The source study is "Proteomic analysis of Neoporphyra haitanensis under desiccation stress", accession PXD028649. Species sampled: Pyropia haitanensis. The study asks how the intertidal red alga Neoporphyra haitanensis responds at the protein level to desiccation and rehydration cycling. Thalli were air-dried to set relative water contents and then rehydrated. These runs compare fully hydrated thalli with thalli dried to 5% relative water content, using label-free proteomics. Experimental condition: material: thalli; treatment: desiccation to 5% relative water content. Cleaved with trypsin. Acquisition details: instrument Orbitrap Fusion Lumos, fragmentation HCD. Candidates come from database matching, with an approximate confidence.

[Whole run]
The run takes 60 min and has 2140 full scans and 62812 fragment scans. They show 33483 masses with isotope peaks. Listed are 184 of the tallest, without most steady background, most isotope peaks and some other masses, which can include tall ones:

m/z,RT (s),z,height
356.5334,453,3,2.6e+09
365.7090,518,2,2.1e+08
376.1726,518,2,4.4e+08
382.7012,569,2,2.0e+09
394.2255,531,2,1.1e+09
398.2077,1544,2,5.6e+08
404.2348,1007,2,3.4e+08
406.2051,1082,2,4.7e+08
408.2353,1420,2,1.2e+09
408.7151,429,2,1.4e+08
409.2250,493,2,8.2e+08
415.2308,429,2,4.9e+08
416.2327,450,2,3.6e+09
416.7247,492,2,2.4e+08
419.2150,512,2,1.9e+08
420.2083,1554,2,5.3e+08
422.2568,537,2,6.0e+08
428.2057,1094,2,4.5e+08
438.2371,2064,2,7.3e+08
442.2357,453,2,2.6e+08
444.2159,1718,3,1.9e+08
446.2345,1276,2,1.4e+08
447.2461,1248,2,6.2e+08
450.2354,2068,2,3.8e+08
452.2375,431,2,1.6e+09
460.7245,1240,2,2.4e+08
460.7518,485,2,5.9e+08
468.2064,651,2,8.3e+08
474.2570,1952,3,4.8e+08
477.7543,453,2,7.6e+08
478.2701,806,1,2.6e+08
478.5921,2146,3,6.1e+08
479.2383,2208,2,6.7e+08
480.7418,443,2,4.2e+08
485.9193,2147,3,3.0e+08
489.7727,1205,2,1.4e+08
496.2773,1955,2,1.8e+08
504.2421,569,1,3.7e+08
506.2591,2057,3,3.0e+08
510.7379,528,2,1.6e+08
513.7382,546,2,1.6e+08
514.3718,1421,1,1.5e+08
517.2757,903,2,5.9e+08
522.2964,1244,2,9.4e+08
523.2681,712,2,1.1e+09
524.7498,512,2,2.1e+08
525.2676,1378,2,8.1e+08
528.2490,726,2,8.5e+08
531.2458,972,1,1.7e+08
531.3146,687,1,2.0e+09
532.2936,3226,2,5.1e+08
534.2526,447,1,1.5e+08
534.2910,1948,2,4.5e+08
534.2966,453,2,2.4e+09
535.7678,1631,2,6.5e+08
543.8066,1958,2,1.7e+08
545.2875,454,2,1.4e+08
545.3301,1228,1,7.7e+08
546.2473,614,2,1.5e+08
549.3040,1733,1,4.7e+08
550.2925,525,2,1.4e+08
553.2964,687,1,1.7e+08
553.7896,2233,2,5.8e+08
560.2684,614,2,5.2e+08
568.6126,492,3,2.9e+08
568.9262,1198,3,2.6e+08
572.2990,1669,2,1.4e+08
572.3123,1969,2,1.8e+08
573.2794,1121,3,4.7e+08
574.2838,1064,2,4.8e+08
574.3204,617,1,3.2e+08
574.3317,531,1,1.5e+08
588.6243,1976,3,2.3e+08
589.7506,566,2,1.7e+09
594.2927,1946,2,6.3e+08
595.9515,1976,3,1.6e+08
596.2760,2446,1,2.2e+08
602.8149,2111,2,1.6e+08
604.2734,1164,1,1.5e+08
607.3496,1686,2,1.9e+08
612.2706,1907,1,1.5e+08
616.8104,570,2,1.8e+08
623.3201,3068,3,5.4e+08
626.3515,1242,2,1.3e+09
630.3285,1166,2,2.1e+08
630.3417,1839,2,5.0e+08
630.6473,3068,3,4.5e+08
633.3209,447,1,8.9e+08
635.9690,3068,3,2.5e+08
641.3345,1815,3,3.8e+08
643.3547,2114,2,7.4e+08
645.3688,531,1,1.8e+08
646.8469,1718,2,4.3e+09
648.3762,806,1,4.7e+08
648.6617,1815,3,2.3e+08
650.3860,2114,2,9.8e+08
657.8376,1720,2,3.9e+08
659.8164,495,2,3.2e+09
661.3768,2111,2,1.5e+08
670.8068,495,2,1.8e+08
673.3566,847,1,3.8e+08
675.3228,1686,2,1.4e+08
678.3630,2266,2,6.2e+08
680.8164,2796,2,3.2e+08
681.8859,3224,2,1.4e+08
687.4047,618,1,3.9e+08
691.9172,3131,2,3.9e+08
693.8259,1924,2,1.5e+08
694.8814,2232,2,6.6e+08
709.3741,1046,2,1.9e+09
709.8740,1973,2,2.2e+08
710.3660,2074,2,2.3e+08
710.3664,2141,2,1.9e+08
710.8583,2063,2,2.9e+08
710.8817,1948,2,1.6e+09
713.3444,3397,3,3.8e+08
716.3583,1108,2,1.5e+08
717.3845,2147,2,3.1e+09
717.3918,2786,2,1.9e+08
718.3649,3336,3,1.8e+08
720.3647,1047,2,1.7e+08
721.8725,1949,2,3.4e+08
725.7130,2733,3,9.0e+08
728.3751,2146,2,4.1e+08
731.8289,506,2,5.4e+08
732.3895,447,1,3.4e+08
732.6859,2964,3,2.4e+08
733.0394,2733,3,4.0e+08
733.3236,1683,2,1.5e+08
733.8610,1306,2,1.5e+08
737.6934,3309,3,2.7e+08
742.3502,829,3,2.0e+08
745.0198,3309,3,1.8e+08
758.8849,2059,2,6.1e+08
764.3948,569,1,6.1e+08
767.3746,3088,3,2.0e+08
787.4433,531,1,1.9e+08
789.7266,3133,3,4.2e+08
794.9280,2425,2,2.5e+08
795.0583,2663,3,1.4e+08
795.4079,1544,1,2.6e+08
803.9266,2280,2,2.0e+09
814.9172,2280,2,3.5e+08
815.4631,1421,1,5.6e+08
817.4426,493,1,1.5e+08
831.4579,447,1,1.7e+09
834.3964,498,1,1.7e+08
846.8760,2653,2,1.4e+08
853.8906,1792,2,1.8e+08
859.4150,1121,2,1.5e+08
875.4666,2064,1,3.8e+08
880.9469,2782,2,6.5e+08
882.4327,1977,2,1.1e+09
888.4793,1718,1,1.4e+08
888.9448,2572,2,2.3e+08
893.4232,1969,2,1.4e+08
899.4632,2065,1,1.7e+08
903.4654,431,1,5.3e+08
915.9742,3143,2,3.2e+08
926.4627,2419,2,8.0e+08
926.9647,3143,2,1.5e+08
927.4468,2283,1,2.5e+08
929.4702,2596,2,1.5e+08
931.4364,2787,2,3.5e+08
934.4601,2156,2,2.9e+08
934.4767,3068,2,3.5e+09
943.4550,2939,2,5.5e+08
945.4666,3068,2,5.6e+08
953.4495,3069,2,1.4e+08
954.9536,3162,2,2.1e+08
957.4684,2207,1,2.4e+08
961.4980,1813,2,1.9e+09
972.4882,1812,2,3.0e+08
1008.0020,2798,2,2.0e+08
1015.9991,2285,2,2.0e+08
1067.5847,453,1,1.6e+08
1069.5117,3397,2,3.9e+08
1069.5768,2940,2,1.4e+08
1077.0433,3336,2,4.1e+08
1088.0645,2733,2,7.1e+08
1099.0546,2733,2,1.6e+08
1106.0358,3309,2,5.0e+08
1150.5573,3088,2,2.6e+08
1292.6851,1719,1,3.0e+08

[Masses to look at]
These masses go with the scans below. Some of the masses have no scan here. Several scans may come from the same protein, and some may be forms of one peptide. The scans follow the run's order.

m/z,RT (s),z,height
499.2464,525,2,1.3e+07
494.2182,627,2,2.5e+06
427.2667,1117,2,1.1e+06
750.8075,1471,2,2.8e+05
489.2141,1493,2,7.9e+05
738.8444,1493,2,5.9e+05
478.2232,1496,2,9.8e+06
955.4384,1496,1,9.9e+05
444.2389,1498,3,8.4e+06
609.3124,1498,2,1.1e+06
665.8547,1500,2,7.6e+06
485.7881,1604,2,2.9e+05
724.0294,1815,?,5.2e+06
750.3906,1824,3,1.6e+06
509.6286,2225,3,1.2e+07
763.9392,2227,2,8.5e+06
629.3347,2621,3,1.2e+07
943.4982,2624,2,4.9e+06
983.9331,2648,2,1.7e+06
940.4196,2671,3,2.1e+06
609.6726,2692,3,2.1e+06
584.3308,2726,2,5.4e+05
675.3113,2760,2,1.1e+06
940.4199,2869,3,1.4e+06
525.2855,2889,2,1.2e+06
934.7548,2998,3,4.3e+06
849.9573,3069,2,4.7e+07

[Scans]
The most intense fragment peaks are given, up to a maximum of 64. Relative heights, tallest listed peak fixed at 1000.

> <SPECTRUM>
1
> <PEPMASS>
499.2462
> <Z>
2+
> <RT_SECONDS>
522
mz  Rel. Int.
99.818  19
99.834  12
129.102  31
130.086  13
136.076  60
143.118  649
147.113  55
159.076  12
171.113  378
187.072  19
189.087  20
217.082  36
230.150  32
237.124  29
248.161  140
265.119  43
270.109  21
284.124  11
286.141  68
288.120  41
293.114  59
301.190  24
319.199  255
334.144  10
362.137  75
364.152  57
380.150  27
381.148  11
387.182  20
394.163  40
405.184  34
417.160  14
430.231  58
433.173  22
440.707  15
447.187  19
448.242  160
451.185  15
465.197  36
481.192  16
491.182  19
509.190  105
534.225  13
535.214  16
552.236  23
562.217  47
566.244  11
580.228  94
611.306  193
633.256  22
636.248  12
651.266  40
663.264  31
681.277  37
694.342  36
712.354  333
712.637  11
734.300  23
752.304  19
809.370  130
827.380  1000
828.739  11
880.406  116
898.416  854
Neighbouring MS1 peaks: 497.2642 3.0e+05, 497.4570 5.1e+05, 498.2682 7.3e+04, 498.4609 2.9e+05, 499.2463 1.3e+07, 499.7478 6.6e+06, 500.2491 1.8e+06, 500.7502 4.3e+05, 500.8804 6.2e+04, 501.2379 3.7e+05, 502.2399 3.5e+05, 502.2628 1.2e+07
Rank 1: VADTYEATK
Assignment confidence: almost certain, 99%
Source protein: Uncharacterized protein (I4F81_001501, A0ACC3BLW1, Pyropia yezoensis)
Fragment ions:
129.102 → y1-H2O
130.086 → y1-NH3
136.076 → immonium Y
143.118 → a2
147.113 → y1
159.076 → int AD-CO
171.113 → b2
187.072 → int AD
189.087 → int DT-CO
217.082 → int DT
230.150 → y2-H2O
237.124 → int TY-CO
248.161 → y2
265.119 → int TY
270.109 → int ADT-H2O
286.141 → b3
288.120 → int ADT
293.114 → int YE
301.190 → y3-H2O
319.199 → y3
364.152 → int YEA
394.163 → int TYE
405.184 → y7-H2O^2
430.231 → y4-H2O
440.707 → y8-H2O^2
448.242 → y4
451.185 → int ADTY
465.197 → int TYEA
509.190 → int DTYE
611.306 → y5
694.342 → y6-H2O
712.354 → y6
809.370 → y7-H2O
827.380 → y7
880.406 → y8-H2O
898.416 → y8

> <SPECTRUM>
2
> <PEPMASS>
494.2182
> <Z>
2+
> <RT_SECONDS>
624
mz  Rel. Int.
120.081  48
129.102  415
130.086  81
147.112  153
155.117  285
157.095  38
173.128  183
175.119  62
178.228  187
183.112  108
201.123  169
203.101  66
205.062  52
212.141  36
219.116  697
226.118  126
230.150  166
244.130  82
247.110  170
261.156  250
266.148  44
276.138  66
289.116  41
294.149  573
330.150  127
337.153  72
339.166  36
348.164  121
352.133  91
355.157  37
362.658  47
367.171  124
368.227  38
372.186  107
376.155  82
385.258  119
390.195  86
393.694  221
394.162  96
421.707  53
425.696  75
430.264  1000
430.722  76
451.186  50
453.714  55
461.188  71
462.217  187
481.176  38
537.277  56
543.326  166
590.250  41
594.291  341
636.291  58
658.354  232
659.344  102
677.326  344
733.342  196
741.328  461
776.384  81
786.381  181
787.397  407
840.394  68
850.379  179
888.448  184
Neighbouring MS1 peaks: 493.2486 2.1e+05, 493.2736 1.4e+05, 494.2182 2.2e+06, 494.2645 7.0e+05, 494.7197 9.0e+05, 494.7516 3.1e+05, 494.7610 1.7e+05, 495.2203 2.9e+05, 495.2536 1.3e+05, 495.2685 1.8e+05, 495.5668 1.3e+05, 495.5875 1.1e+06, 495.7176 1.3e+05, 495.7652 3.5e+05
Rank 1: M[+15.9949]VM[+15.9949]GFENK
Assignment confidence: almost certain, 99%
Source protein: Uncharacterized protein (I4F81_004371, A0ACC3BVT1, Pyropia yezoensis)
Fragment ions:
120.081 → immonium F
129.102 → y1-H2O
130.086 → y1-NH3
147.112 → y1
183.112 → b2-CH4SO
219.116 → a2
244.130 → y2-NH3
247.110 → b2
261.156 → y2
330.150 → b3-CH4SO
352.133 → int M[+15.9949]GF
362.658 → y6-NH3^2
372.186 → y3-H2O
390.195 → y3
462.217 → parent-CH4SO^2
481.176 → int M[+15.9949]GFE
537.277 → y4
594.291 → y5
677.326 → y6-CH4SO
741.328 → y6
840.394 → y7

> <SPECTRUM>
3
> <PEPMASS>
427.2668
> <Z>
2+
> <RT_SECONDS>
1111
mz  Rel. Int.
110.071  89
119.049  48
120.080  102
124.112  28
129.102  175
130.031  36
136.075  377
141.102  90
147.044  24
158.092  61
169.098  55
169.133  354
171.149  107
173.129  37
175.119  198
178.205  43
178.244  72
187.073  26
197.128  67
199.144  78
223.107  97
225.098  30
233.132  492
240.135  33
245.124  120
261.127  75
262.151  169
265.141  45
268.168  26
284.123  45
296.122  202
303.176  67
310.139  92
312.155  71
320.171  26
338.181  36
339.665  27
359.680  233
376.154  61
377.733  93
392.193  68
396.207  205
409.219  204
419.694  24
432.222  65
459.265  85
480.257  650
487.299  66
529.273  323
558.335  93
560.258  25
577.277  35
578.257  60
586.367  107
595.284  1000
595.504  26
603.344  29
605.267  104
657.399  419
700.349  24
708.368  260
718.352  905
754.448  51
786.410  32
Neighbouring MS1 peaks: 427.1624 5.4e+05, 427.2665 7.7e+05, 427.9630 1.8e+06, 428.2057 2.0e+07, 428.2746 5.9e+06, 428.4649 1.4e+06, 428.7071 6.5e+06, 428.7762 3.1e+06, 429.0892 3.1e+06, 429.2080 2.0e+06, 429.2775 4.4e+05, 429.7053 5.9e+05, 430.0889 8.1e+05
Rank 1: VPAVVNVR
Assignment confidence: highly likely, 95%
Source protein: Uncharacterized protein (I4F81_011330, A0ACC3CG96, Pyropia yezoensis)
Fragment ions:
158.092 → y1-NH3
169.133 → a2
175.119 → y1
197.128 → b2
268.168 → b3
377.733 → y7^2
487.299 → y4
586.367 → y5
657.399 → y6
754.448 → y7
Likely co-fragmented peptide: M[+15.9949]LDAFSR, 2+, precursor 428.21. Ions: b2 261.127, y2 262.151, b3 376.154, y3 409.219, y4 480.257, y5 595.284, y6 708.368

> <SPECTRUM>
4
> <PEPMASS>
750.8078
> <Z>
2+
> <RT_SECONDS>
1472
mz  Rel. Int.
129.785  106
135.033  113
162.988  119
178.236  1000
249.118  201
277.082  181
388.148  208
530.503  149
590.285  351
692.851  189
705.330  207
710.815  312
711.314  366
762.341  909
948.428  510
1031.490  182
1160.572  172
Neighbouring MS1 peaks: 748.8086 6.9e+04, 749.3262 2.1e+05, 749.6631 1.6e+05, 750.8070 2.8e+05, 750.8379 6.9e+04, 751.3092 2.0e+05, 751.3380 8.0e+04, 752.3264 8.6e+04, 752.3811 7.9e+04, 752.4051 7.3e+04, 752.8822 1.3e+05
Rank 1: EFEM[+15.9949]WGDGEQTR
Assignment confidence: highly likely, 90%
Source protein: Uncharacterized protein (I4F81_004371, A0ACC3BVT1, Pyropia yezoensis)
Fragment ions:
388.148 → b3-H2O
590.285 → y5
705.330 → y6
762.341 → y7
948.428 → y8

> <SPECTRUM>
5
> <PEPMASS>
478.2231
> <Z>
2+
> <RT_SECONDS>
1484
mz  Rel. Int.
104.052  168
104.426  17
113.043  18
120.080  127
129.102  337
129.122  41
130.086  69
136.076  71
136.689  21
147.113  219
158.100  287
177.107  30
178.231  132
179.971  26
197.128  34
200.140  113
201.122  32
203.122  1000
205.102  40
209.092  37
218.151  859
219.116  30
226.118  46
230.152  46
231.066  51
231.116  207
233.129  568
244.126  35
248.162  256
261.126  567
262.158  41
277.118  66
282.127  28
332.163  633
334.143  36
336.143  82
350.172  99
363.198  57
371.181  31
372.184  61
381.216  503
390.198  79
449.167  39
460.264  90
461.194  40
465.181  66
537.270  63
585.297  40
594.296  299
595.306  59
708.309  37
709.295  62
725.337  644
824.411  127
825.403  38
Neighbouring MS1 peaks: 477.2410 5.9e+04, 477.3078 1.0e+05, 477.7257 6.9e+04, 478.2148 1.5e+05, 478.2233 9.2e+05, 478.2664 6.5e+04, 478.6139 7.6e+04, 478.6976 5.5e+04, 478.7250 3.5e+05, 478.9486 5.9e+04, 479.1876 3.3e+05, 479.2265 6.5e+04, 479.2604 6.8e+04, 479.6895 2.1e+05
Compared with scan 2, the neutral mass is about 31.99 Da lighter. Shared peaks include scan 2's y1, y3, y4 and y5.
Rank 1: MVMGFENK
Assignment confidence: almost certain, 99%
Source protein: Uncharacterized protein (I4F81_004371, A0ACC3BVT1, Pyropia yezoensis)
Fragment ions:
104.052 → immonium M
120.080 → immonium F
129.102 → y1-H2O
130.086 → y1-NH3
147.113 → y1
203.122 → a2
231.116 → b2
244.126 → y2-NH3
334.143 → int GFE
372.184 → y3-H2O
390.198 → y3
465.181 → int MGFE
537.270 → y4
594.296 → y5
708.309 → y6-NH3
725.337 → y6
824.411 → y7

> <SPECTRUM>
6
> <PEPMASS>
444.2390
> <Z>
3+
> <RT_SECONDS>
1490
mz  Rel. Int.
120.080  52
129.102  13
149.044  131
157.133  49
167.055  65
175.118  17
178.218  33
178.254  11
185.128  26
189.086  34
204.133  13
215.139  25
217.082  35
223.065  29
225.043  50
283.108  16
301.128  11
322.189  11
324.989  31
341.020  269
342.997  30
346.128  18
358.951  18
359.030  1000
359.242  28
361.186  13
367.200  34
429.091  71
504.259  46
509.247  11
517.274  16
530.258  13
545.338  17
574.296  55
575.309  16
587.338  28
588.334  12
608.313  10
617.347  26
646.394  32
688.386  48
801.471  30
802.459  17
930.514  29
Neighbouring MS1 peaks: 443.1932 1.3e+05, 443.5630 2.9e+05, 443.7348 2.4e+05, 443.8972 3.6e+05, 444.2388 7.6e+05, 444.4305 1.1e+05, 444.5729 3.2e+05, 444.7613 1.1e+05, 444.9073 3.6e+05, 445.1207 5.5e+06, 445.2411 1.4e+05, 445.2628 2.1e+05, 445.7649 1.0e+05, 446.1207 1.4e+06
Rank 1: LASEELAIHYGK
Assignment confidence: highly likely, 90%
Source protein: Uncharacterized protein (I4F81_004371, A0ACC3BVT1, Pyropia yezoensis)
Fragment ions:
129.102 → y1-H2O
157.133 → a2
185.128 → b2
204.133 → y2
367.200 → y3
504.259 → y4
530.258 → b5
617.347 → y5
688.386 → y6
801.471 → y7
930.514 → y8
Likely co-fragmented peptide: AHGGVSVFGGVGER, 3+, precursor 443.56. Ions: y1 175.118, y3 361.186, b6 509.247, y5 517.274, y6 574.296

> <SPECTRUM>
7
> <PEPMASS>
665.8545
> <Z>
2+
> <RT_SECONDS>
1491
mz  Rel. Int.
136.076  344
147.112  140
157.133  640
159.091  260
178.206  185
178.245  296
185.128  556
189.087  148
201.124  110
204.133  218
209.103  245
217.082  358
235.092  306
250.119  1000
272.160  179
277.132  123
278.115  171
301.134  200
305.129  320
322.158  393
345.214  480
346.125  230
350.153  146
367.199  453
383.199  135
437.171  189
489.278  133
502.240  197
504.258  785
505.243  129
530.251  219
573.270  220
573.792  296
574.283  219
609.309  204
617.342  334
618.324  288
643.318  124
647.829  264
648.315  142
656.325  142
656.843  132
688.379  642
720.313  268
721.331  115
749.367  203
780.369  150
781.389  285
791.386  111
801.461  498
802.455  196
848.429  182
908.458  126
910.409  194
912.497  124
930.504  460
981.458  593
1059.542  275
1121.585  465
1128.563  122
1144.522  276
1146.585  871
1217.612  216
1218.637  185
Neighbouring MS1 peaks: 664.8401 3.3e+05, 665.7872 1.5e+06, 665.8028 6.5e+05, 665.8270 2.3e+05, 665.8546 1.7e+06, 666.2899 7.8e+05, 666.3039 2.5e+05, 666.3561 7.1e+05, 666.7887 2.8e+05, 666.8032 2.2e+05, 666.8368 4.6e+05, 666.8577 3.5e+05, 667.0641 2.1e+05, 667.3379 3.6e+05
The same neutral mass as scan 6, in a different charge state and at about the same time. The peaks in common include scan 6's b5, y2, y3, y4, y5, y6, y7 and y8.
Rank 1: LASEELAIHYGK
Assignment confidence: almost certain, 99%
Source protein: Uncharacterized protein (I4F81_004371, A0ACC3BVT1, Pyropia yezoensis)
Fragment ions:
136.076 → immonium Y
147.112 → y1
157.133 → a2
185.128 → b2
189.087 → int SE-CO
204.133 → y2
217.082 → int SE
272.160 → b3
346.125 → int SEE
367.199 → y3
383.199 → b4-H2O
504.258 → y4
530.251 → b5
573.792 → y10^2
609.309 → y11^2
617.342 → y5
643.318 → b6
656.843 → parent-H2O^2
688.379 → y6
801.461 → y7
912.497 → y8-H2O
930.504 → y8
1059.542 → y9
1128.563 → y10-H2O
1146.585 → y10
1217.612 → y11

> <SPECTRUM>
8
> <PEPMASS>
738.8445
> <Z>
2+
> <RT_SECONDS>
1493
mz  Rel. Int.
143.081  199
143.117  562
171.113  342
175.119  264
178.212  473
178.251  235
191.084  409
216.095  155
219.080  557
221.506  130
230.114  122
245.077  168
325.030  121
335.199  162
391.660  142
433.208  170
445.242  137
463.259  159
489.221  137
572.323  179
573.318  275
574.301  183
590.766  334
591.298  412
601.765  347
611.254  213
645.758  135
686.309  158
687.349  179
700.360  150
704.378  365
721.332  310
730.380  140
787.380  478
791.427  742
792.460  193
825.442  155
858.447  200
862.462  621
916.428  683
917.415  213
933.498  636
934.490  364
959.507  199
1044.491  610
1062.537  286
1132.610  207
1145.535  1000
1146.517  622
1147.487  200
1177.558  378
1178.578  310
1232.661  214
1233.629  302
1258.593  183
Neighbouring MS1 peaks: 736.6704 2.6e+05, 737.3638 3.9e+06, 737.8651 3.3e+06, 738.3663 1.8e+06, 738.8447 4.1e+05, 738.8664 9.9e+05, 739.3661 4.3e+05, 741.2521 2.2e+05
Rank 1: unidentified

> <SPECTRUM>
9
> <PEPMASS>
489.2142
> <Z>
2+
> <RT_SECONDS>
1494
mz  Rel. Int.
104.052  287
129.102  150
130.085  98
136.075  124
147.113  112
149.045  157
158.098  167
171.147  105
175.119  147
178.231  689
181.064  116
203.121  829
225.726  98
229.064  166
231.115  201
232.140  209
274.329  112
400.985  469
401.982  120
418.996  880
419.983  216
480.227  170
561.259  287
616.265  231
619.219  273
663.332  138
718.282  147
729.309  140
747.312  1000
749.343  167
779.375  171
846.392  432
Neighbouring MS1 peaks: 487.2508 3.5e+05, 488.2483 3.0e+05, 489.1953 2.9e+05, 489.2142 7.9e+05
Compared with scan 5, the neutral mass is about 21.98 Da heavier. The peaks in common include scan 5's b2 and y1. Moved by the same mass: that scan's y5 to 616.265, y6 to 747.312, y7 to 846.392.
Rank 1: MVMGFENK with a sodium ion in place of a proton (+21.982 Da) (unlocalised)
Assignment confidence: highly likely, 90%
Source protein: Uncharacterized protein (I4F81_004371, A0ACC3BVT1, Pyropia yezoensis)
Fragment ions:
104.052 → immonium M
129.102 → y1-H2O
130.085 → y1-NH3
147.113 → y1
203.121 → a2
231.115 → b2
616.265 → y5
729.309 → y6-H2O
747.312 → y6
846.392 → y7

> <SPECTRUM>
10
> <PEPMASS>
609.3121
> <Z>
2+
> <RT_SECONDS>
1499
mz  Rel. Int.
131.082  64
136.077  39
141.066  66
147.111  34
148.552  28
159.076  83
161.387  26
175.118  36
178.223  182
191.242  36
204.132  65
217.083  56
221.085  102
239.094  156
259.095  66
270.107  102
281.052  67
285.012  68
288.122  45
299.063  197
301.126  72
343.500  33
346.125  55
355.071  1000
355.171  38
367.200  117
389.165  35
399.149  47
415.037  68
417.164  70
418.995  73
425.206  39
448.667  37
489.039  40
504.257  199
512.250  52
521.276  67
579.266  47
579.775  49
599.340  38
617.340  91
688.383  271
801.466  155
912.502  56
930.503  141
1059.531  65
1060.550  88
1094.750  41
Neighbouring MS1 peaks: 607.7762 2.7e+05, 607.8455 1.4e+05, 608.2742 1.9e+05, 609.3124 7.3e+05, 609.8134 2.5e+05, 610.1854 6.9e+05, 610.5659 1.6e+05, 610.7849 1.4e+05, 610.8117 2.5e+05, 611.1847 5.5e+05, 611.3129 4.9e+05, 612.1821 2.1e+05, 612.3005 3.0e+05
Against scan 7, this peptide measures about 113.08 Da lighter. The two peak together, so the shorter may have broken off the longer in the ion source. Recurring here: scan 7's y2, y3, y4, y5, y6, y7, y8 and y9. Shifted by that mass: scan 7's b3 to 159.076 (b2 here), b5 to 417.164 (b4 here).
Rank 1: ASEELAIHYGK
Assignment confidence: almost certain, 99%
Source protein: Uncharacterized protein (I4F81_004371, A0ACC3BVT1, Pyropia yezoensis)
Fragment ions:
131.082 → a2
136.077 → immonium Y
141.066 → b2-H2O
147.111 → y1
159.076 → b2
204.132 → y2
270.107 → b3-H2O
288.122 → b3
346.125 → int SEE
367.200 → y3
389.165 → a4
399.149 → b4-H2O
417.164 → b4
504.257 → y4
521.276 → y9-H2O^2
617.340 → y5
688.383 → y6
801.466 → y7
912.502 → y8-H2O
930.503 → y8
1059.531 → y9

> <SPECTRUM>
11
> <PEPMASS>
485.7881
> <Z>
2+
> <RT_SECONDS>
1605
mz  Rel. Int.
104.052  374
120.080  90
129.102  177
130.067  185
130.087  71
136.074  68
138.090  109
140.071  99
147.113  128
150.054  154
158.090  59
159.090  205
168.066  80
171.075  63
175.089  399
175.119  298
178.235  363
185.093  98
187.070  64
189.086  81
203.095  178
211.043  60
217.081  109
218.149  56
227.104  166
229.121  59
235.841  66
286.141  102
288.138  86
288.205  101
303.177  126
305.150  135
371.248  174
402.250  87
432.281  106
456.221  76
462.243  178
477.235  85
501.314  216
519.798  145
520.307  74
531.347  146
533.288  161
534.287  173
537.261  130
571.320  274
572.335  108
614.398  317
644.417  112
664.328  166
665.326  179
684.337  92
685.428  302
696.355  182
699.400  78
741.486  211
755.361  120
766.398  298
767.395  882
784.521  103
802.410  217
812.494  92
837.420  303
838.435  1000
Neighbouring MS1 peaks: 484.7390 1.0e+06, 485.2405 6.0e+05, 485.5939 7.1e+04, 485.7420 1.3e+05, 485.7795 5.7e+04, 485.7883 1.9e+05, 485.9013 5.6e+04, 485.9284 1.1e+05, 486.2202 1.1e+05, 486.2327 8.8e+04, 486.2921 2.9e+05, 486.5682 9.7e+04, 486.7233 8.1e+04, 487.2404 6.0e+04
Rank 1: ADVALVVGAR
Assignment confidence: highly likely, 90%
Source protein: Uncharacterized protein (I4F81_011330, A0ACC3CG96, Pyropia yezoensis)
Fragment ions:
158.090 → y1-NH3
175.119 → y1
187.070 → b2
286.141 → b3
303.177 → y3
402.250 → y4
501.314 → y5
614.398 → y6
685.428 → y7

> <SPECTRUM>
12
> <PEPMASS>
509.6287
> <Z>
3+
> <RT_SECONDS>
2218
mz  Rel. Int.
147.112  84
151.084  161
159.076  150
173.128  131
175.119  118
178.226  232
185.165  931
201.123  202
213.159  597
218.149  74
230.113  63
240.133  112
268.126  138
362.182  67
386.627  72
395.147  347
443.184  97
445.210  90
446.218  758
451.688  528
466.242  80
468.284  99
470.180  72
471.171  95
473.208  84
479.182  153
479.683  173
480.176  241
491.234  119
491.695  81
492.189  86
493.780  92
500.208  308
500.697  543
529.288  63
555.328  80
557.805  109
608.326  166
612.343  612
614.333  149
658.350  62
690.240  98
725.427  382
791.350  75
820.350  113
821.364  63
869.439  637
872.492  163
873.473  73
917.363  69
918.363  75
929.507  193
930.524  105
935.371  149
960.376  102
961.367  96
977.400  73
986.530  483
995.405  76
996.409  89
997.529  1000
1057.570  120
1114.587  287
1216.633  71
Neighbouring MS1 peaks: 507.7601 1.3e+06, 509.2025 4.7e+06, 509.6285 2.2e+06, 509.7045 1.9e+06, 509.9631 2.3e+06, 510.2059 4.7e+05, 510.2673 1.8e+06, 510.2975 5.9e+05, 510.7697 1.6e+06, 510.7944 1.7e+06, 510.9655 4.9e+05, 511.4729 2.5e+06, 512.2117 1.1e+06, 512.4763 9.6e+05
Rank 1: VLVTGAGGFIGSHLAK
Assignment confidence: almost certain, 99%
Source protein: Uncharacterized protein (I4F81_004371, A0ACC3BVT1, Pyropia yezoensis)
Fragment ions:
147.112 → y1
185.165 → a2
201.123 → y2-NH3
213.159 → b2
218.149 → y2
230.113 → int TGA
468.284 → y4
493.780 → y10^2
529.288 → y11^2
555.328 → y5
557.805 → y12^2
608.326 → y13^2
612.343 → y6
725.427 → y7
872.492 → y8
929.507 → y9
986.530 → y10
1057.570 → y11
1114.587 → y12

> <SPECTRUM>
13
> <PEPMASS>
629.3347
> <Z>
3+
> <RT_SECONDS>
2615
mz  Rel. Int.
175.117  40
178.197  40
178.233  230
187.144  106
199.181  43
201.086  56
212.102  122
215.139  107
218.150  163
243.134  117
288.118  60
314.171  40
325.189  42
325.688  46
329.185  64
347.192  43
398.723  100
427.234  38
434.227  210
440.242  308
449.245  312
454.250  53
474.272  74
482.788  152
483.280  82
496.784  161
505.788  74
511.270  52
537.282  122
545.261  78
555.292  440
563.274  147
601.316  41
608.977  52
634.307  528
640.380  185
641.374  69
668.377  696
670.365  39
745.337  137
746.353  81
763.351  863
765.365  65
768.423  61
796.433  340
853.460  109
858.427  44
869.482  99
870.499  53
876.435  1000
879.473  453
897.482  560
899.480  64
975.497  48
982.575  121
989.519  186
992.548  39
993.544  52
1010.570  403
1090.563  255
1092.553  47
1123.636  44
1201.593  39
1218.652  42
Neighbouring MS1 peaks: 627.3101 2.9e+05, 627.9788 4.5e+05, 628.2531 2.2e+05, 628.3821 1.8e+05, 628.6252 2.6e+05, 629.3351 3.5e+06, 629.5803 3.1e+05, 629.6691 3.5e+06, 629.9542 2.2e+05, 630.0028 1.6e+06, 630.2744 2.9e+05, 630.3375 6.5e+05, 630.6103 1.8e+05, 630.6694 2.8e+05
Rank 1: RPAETIQTLLEAESEAK
Assignment confidence: almost certain, 99%
Source protein: Uncharacterized protein (I4F81_001501, A0ACC3BLW1, Pyropia yezoensis)
Fragment ions:
187.144 → int TI-CO
201.086 → int AE
215.139 → int TI
218.150 → y2
243.134 → int LE
288.118 → int AES
314.171 → int LEA
325.688 → b6-H2O^2
329.185 → y3-H2O
347.192 → y3
398.723 → b7^2
434.227 → y4
440.242 → b8-H2O^2
449.245 → b8^2
496.784 → b9-H2O^2
505.788 → b9^2
537.282 → b5-H2O
545.261 → y5-H2O
555.292 → b5
563.274 → y5
634.307 → y6
640.380 → a6
668.377 → b6
745.337 → y7-H2O
763.351 → y7
796.433 → b7
858.427 → y8-H2O
876.435 → y8
879.473 → b8-H2O
897.482 → b8
982.575 → a9
989.519 → y9
992.548 → b9-H2O
993.544 → b9-NH3
1010.570 → b9
1090.563 → y10
1201.593 → y11-NH3

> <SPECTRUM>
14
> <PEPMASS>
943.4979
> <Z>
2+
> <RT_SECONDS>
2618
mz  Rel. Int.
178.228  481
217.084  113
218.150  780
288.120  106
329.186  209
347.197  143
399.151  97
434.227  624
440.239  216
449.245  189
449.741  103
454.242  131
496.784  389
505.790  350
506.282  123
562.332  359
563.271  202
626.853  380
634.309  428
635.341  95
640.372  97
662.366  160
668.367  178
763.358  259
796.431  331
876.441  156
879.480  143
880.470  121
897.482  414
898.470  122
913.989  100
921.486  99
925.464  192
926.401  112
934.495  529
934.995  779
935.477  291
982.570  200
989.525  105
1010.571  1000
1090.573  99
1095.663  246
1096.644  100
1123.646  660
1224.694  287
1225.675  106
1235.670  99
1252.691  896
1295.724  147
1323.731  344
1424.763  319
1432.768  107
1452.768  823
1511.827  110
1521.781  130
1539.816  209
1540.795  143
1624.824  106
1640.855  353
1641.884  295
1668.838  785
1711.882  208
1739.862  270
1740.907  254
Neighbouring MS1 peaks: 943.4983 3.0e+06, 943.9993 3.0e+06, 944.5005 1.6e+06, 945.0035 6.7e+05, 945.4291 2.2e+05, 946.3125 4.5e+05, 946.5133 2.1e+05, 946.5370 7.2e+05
Same neutral mass as scan 13, in a different charge state and at about the same time. Shared peaks include that scan's y3, y4, y5, y6, y7, y8, y9 and y10.
Rank 1: RPAETIQTLLEAESEAK
Assignment confidence: almost certain, 99%
Source protein: Uncharacterized protein (I4F81_001501, A0ACC3BLW1, Pyropia yezoensis)
Fragment ions:
217.084 → int ES
218.150 → y2
288.120 → int AES
329.186 → y3-H2O
347.197 → y3
434.227 → y4
440.239 → b8-H2O^2
449.245 → b8^2
454.242 → b4
496.784 → b9-H2O^2
505.790 → b9^2
562.332 → b10^2
563.271 → y5
626.853 → b11^2
634.309 → y6
662.366 → b12^2
668.367 → b6
763.358 → y7
796.431 → b7
876.441 → y8
879.480 → b8-H2O
880.470 → b8-NH3
897.482 → b8
934.495 → parent-H2O^2
934.995 → parent-NH3^2
982.570 → a9
989.525 → y9
1010.571 → b9
1090.573 → y10
1095.663 → a10
1123.646 → b10
1224.694 → a11
1235.670 → b11-NH3
1252.691 → b11
1323.731 → b12
1432.768 → y13
1452.768 → b13
1521.781 → b14-H2O
1539.816 → b14
1640.855 → a15
1668.838 → b15
1711.882 → y16-H2O
1739.862 → b16

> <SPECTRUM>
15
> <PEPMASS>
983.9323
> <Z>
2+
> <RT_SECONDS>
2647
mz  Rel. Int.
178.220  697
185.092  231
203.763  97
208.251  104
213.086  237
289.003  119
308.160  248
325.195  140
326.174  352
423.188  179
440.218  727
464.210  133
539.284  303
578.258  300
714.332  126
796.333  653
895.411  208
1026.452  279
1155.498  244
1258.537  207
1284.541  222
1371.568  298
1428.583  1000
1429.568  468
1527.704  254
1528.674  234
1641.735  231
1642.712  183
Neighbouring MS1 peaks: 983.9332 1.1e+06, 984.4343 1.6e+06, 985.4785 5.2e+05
Rank 1: DPLNVGSEEMVSMNDMAK
Assignment confidence: almost certain, 99%
Source protein: Uncharacterized protein (I4F81_004371, A0ACC3BVT1, Pyropia yezoensis)
Fragment ions:
185.092 → a2
213.086 → b2
308.160 → b3-H2O
326.174 → b3
423.188 → b4-NH3
440.218 → b4
464.210 → y4
539.284 → b5
578.258 → y5
796.333 → y7
895.411 → y8
1026.452 → y9
1155.498 → y10
1258.537 → b12
1284.541 → y11
1371.568 → y12
1428.583 → y13

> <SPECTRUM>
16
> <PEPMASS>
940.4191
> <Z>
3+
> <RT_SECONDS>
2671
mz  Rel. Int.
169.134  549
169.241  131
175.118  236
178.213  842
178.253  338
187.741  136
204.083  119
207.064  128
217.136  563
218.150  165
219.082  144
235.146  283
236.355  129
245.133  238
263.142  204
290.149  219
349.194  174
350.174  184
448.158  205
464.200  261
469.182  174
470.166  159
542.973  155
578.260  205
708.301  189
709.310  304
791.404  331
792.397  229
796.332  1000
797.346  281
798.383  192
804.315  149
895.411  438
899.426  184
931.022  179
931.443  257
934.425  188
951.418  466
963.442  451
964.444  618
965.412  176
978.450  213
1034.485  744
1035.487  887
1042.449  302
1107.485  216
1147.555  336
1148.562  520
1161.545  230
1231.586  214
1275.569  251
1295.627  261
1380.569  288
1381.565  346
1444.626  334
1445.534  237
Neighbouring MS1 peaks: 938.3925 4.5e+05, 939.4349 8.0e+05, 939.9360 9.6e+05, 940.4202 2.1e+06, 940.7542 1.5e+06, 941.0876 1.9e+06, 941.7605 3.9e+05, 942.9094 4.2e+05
Rank 1: LMNSDFKDPLNVGSEEM[+15.9949]VSMNDMAK picked at isotope +1
Assignment confidence: highly likely, 90%
Source protein: Uncharacterized protein (I4F81_004371, A0ACC3BVT1, Pyropia yezoensis)
Fragment ions:
217.136 → a2
218.150 → y2
245.133 → b2
349.194 → y3
578.260 → y5
708.301 → b6
709.310 → y6
796.332 → y7
895.411 → y8
934.425 → y17^2
951.418 → b8
1042.449 → y9
1107.485 → y10-CH4SO
1161.545 → b10

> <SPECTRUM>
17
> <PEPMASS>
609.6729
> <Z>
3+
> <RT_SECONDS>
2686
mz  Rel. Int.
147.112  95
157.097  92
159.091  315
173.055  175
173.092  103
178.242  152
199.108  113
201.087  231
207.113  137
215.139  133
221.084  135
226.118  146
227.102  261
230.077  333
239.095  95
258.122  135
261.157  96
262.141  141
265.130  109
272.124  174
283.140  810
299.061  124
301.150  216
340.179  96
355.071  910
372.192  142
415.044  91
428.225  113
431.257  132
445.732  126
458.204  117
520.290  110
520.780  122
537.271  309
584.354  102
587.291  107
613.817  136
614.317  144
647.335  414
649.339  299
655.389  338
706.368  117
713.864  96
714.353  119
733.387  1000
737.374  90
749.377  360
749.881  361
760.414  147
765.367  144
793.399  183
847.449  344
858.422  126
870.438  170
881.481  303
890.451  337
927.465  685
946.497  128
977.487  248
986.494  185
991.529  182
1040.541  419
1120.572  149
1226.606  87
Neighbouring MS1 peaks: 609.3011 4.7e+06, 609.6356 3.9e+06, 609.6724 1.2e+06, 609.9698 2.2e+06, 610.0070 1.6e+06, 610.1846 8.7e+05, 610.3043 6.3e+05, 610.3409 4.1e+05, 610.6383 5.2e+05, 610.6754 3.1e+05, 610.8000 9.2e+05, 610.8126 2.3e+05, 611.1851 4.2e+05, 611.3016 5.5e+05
Rank 1: no reliable match

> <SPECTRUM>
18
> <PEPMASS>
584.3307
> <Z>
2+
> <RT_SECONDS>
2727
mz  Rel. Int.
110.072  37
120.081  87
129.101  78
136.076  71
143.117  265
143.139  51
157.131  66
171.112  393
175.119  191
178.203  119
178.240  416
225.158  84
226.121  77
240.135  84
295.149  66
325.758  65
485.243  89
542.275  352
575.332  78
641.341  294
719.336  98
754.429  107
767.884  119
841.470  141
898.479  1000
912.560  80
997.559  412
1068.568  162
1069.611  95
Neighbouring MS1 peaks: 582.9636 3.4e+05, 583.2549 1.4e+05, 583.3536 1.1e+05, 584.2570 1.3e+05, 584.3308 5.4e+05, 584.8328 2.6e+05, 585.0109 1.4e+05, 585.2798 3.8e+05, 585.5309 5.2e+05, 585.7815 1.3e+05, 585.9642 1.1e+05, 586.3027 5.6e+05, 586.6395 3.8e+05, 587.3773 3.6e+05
Rank 1: VAVGSLVGFYR
Assignment confidence: almost certain, 99%
Source protein: Uncharacterized protein (I4F81_008844, A0ACC3C867, Pyropia yezoensis)
Fragment ions:
120.081 → immonium F
136.076 → immonium Y
143.117 → a2
171.112 → b2
175.119 → y1
485.243 → y3
542.275 → y4
575.332 → parent-H2O^2
641.341 → y5
754.429 → y6
841.470 → y7
898.479 → y8
997.559 → y9
1068.568 → y10

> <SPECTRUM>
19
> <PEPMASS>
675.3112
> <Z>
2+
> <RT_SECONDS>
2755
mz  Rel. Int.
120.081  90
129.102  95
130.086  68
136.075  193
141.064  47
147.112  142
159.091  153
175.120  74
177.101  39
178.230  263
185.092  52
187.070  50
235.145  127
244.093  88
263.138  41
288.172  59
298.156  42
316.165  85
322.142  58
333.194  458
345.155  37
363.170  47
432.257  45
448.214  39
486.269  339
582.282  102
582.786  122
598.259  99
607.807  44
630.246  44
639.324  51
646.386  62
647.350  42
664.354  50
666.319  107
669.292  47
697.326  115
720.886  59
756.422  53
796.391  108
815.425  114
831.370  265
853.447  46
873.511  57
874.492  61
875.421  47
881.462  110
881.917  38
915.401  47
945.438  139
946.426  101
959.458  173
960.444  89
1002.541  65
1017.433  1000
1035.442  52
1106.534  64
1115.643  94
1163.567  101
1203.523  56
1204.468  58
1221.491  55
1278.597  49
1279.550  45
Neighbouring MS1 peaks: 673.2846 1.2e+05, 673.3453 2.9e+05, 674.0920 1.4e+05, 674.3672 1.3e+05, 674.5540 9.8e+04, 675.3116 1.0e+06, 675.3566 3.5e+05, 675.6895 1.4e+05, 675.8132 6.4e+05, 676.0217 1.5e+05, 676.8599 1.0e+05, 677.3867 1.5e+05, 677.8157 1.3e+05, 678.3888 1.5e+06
Rank 1: no peptide assigned

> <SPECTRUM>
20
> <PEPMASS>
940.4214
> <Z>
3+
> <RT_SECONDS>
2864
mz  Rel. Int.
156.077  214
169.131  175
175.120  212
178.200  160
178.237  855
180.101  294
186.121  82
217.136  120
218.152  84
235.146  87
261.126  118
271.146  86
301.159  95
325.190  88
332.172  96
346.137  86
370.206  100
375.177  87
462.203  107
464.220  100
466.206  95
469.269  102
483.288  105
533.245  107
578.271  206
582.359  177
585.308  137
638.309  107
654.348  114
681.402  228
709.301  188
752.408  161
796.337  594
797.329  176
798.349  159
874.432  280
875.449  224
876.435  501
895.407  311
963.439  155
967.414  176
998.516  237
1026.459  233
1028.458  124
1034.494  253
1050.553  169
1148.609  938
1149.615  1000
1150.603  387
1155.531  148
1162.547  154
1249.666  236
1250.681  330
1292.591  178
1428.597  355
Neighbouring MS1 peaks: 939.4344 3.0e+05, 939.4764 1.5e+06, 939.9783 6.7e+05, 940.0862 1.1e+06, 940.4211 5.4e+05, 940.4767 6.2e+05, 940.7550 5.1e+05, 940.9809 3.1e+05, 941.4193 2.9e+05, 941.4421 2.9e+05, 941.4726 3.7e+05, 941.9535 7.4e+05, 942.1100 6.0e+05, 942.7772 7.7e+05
Rank 1: LM[+15.9949]NSDFKDPLNVGSEEMVSMNDMAK picked at isotope +1
Assignment confidence: highly likely, 95%
Source protein: Uncharacterized protein (I4F81_004371, A0ACC3BVT1, Pyropia yezoensis)
Fragment ions:
218.152 → y2
261.126 → b2
325.190 → int PLN
332.172 → y3-NH3
375.177 → b3
462.203 → b4
464.220 → y4
578.271 → y5
709.301 → y6
796.337 → y7
895.407 → y8
967.414 → b8
1026.459 → y9
1428.597 → y13

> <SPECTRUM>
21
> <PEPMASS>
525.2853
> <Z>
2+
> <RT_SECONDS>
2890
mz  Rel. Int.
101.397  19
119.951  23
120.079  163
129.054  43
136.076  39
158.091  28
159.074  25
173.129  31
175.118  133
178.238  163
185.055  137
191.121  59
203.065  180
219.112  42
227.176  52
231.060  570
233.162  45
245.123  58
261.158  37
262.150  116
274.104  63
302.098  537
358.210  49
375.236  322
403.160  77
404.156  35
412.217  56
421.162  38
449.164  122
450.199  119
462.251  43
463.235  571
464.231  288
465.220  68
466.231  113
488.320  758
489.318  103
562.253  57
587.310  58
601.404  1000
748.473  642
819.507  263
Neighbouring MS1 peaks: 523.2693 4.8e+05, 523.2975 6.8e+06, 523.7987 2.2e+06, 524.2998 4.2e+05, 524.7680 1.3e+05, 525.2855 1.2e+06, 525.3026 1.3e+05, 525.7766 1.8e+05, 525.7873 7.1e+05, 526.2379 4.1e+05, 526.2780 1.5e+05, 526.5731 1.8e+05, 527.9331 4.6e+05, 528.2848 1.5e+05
Rank 1: DDAFLILSR
Assignment confidence: almost certain, 99%
Source protein: Uncharacterized protein (I4F81_003561, A0ACC3BTB1, Pyropia yezoensis)
Fragment ions:
120.079 → immonium F
158.091 → y1-NH3
175.118 → y1
203.065 → a2
219.112 → int AF
227.176 → int LI
231.060 → b2
233.162 → int FL-CO
245.123 → y2-NH3
261.158 → int FL
262.150 → y2
274.104 → a3
302.098 → b3
358.210 → y3-NH3
375.236 → y3
449.164 → b4
488.320 → y4
562.253 → b5
601.404 → y5
748.473 → y6
819.507 → y7

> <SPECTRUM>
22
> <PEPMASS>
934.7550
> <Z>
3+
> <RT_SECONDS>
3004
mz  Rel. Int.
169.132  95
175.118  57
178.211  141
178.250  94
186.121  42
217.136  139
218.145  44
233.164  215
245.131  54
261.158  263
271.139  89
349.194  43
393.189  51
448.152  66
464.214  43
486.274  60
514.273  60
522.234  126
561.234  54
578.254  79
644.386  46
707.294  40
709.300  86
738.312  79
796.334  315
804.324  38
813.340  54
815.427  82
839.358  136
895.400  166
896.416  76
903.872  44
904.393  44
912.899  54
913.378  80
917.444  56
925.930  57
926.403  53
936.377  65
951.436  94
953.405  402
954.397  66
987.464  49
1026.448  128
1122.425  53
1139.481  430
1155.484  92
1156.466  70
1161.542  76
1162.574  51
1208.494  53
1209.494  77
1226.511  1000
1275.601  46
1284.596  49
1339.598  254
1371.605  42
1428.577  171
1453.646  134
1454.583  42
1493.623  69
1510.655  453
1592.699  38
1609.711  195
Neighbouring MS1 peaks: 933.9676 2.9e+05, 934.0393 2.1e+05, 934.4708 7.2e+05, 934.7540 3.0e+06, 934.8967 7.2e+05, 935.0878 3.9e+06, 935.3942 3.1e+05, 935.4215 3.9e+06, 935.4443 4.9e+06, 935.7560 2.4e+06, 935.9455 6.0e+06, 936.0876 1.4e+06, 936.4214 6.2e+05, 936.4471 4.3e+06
Compared with scan 15, the neutral mass is about 835.39 Da heavier. Recurring here: that scan's y4, y5, y7, y8, y9, y10 and y13. Moved by the same mass: that scan's b3 to 1161.542 (b10 here), b4 to 1275.601 (b11 here).
Rank 1: LMNSDFKDPLNVGSEEMVSMNDMAK
Assignment confidence: almost certain, 99%
Source protein: Uncharacterized protein (I4F81_004371, A0ACC3BVT1, Pyropia yezoensis)
Fragment ions:
217.136 → a2
245.131 → b2
271.139 → int NVG
349.194 → y3
448.152 → int MNSD
464.214 → y4
561.234 → b5
578.254 → y5
709.300 → y6
796.334 → y7
895.400 → y8
926.403 → y17^2
951.436 → b8
1026.448 → y9
1155.484 → y10
1161.542 → b10
1275.601 → b11
1428.577 → y13
Likely co-fragmented peptide: LFVGNLSWNTTDESMR, 2+, precursor 935.45. Ions: y1 175.118, b2 261.158, y3 393.189, y4 522.234, y6 738.312, y7 839.358, y9 1139.481, y10 1226.511, y11 1339.598, y13 1510.655

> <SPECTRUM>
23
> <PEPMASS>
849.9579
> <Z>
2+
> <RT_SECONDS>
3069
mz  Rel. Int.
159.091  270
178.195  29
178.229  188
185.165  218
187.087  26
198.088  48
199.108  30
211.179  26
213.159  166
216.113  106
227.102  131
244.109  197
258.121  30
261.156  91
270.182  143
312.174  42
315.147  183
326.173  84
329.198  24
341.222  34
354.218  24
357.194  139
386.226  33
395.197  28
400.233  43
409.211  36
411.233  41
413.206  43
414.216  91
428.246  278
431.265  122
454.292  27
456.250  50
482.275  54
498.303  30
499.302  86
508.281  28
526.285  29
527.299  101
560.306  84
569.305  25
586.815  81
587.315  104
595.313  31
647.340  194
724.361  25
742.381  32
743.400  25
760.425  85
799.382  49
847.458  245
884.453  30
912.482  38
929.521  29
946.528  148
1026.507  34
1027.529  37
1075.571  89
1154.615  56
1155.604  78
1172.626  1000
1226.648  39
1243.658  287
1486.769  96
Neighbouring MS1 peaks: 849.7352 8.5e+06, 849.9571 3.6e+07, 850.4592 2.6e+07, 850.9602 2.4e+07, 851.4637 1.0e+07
Rank 1: no confident match

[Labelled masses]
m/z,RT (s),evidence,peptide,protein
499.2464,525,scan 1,VADTYEATK,Uncharacterized protein (A0ACC3BLW1)
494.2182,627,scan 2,M[+15.9949]VM[+15.9949]GFENK,Uncharacterized protein (A0ACC3BVT1)
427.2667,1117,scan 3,VPAVVNVR,Uncharacterized protein (A0ACC3CG96)
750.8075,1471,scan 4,EFEM[+15.9949]WGDGEQTR,Uncharacterized protein (A0ACC3BVT1)
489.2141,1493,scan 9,"MVMGFENK and a sodium ion in place of a proton (+21.982 Da), position not fixed by the fragments",Uncharacterized protein (A0ACC3BVT1)
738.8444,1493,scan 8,unassigned,-
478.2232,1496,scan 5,MVMGFENK,Uncharacterized protein (A0ACC3BVT1)
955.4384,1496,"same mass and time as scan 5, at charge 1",MVMGFENK,Uncharacterized protein (A0ACC3BVT1)
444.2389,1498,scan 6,LASEELAIHYGK,Uncharacterized protein (A0ACC3BVT1)
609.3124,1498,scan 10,ASEELAIHYGK,Uncharacterized protein (A0ACC3BVT1)
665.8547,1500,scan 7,LASEELAIHYGK,Uncharacterized protein (A0ACC3BVT1)
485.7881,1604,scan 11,ADVALVVGAR,Uncharacterized protein (A0ACC3CG96)
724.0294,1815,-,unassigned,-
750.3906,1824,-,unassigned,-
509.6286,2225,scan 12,VLVTGAGGFIGSHLAK,Uncharacterized protein (A0ACC3BVT1)
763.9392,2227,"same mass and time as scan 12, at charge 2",VLVTGAGGFIGSHLAK,Uncharacterized protein (A0ACC3BVT1)
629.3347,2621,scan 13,RPAETIQTLLEAESEAK,Uncharacterized protein (A0ACC3BLW1)
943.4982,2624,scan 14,RPAETIQTLLEAESEAK,Uncharacterized protein (A0ACC3BLW1)
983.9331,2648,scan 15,DPLNVGSEEMVSMNDMAK,Uncharacterized protein (A0ACC3BVT1)
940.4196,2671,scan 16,LMNSDFKDPLNVGSEEM[+15.9949]VSMNDMAK picked at isotope +1,Uncharacterized protein (A0ACC3BVT1)
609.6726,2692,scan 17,unassigned,-
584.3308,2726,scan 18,VAVGSLVGFYR,Uncharacterized protein (A0ACC3C867)
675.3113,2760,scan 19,unassigned,-
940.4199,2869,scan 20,LM[+15.9949]NSDFKDPLNVGSEEMVSMNDMAK picked at isotope +1,Uncharacterized protein (A0ACC3BVT1)
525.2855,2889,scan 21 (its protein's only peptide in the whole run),DDAFLILSR,Uncharacterized protein (A0ACC3BTB1) (rests on one peptide)
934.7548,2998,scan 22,LMNSDFKDPLNVGSEEMVSMNDMAK,Uncharacterized protein (A0ACC3BVT1)
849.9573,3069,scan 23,unassigned,-

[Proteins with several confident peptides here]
- Scans 1, 13 and 14: 2 peptides of Uncharacterized protein (I4F81_001501, A0ACC3BLW1, Pyropia yezoensis). These scans cover residues 5-21 and 83-91 of its 118 residues.
- Scans 2, 4, 5, 6, 7, 9, 10, 12, 15, 16, 20 and 22: 7 peptides of Uncharacterized protein (I4F81_004371, A0ACC3BVT1, Pyropia yezoensis). These scans cover residues 8-23, 157-168, 210-221 and 236-268 of its 351 residues.
- Scans 3 and 11: 2 peptides of Uncharacterized protein (I4F81_011330, A0ACC3CG96, Pyropia yezoensis). These scans cover residues 207-216 and 513-520 of its 536 residues.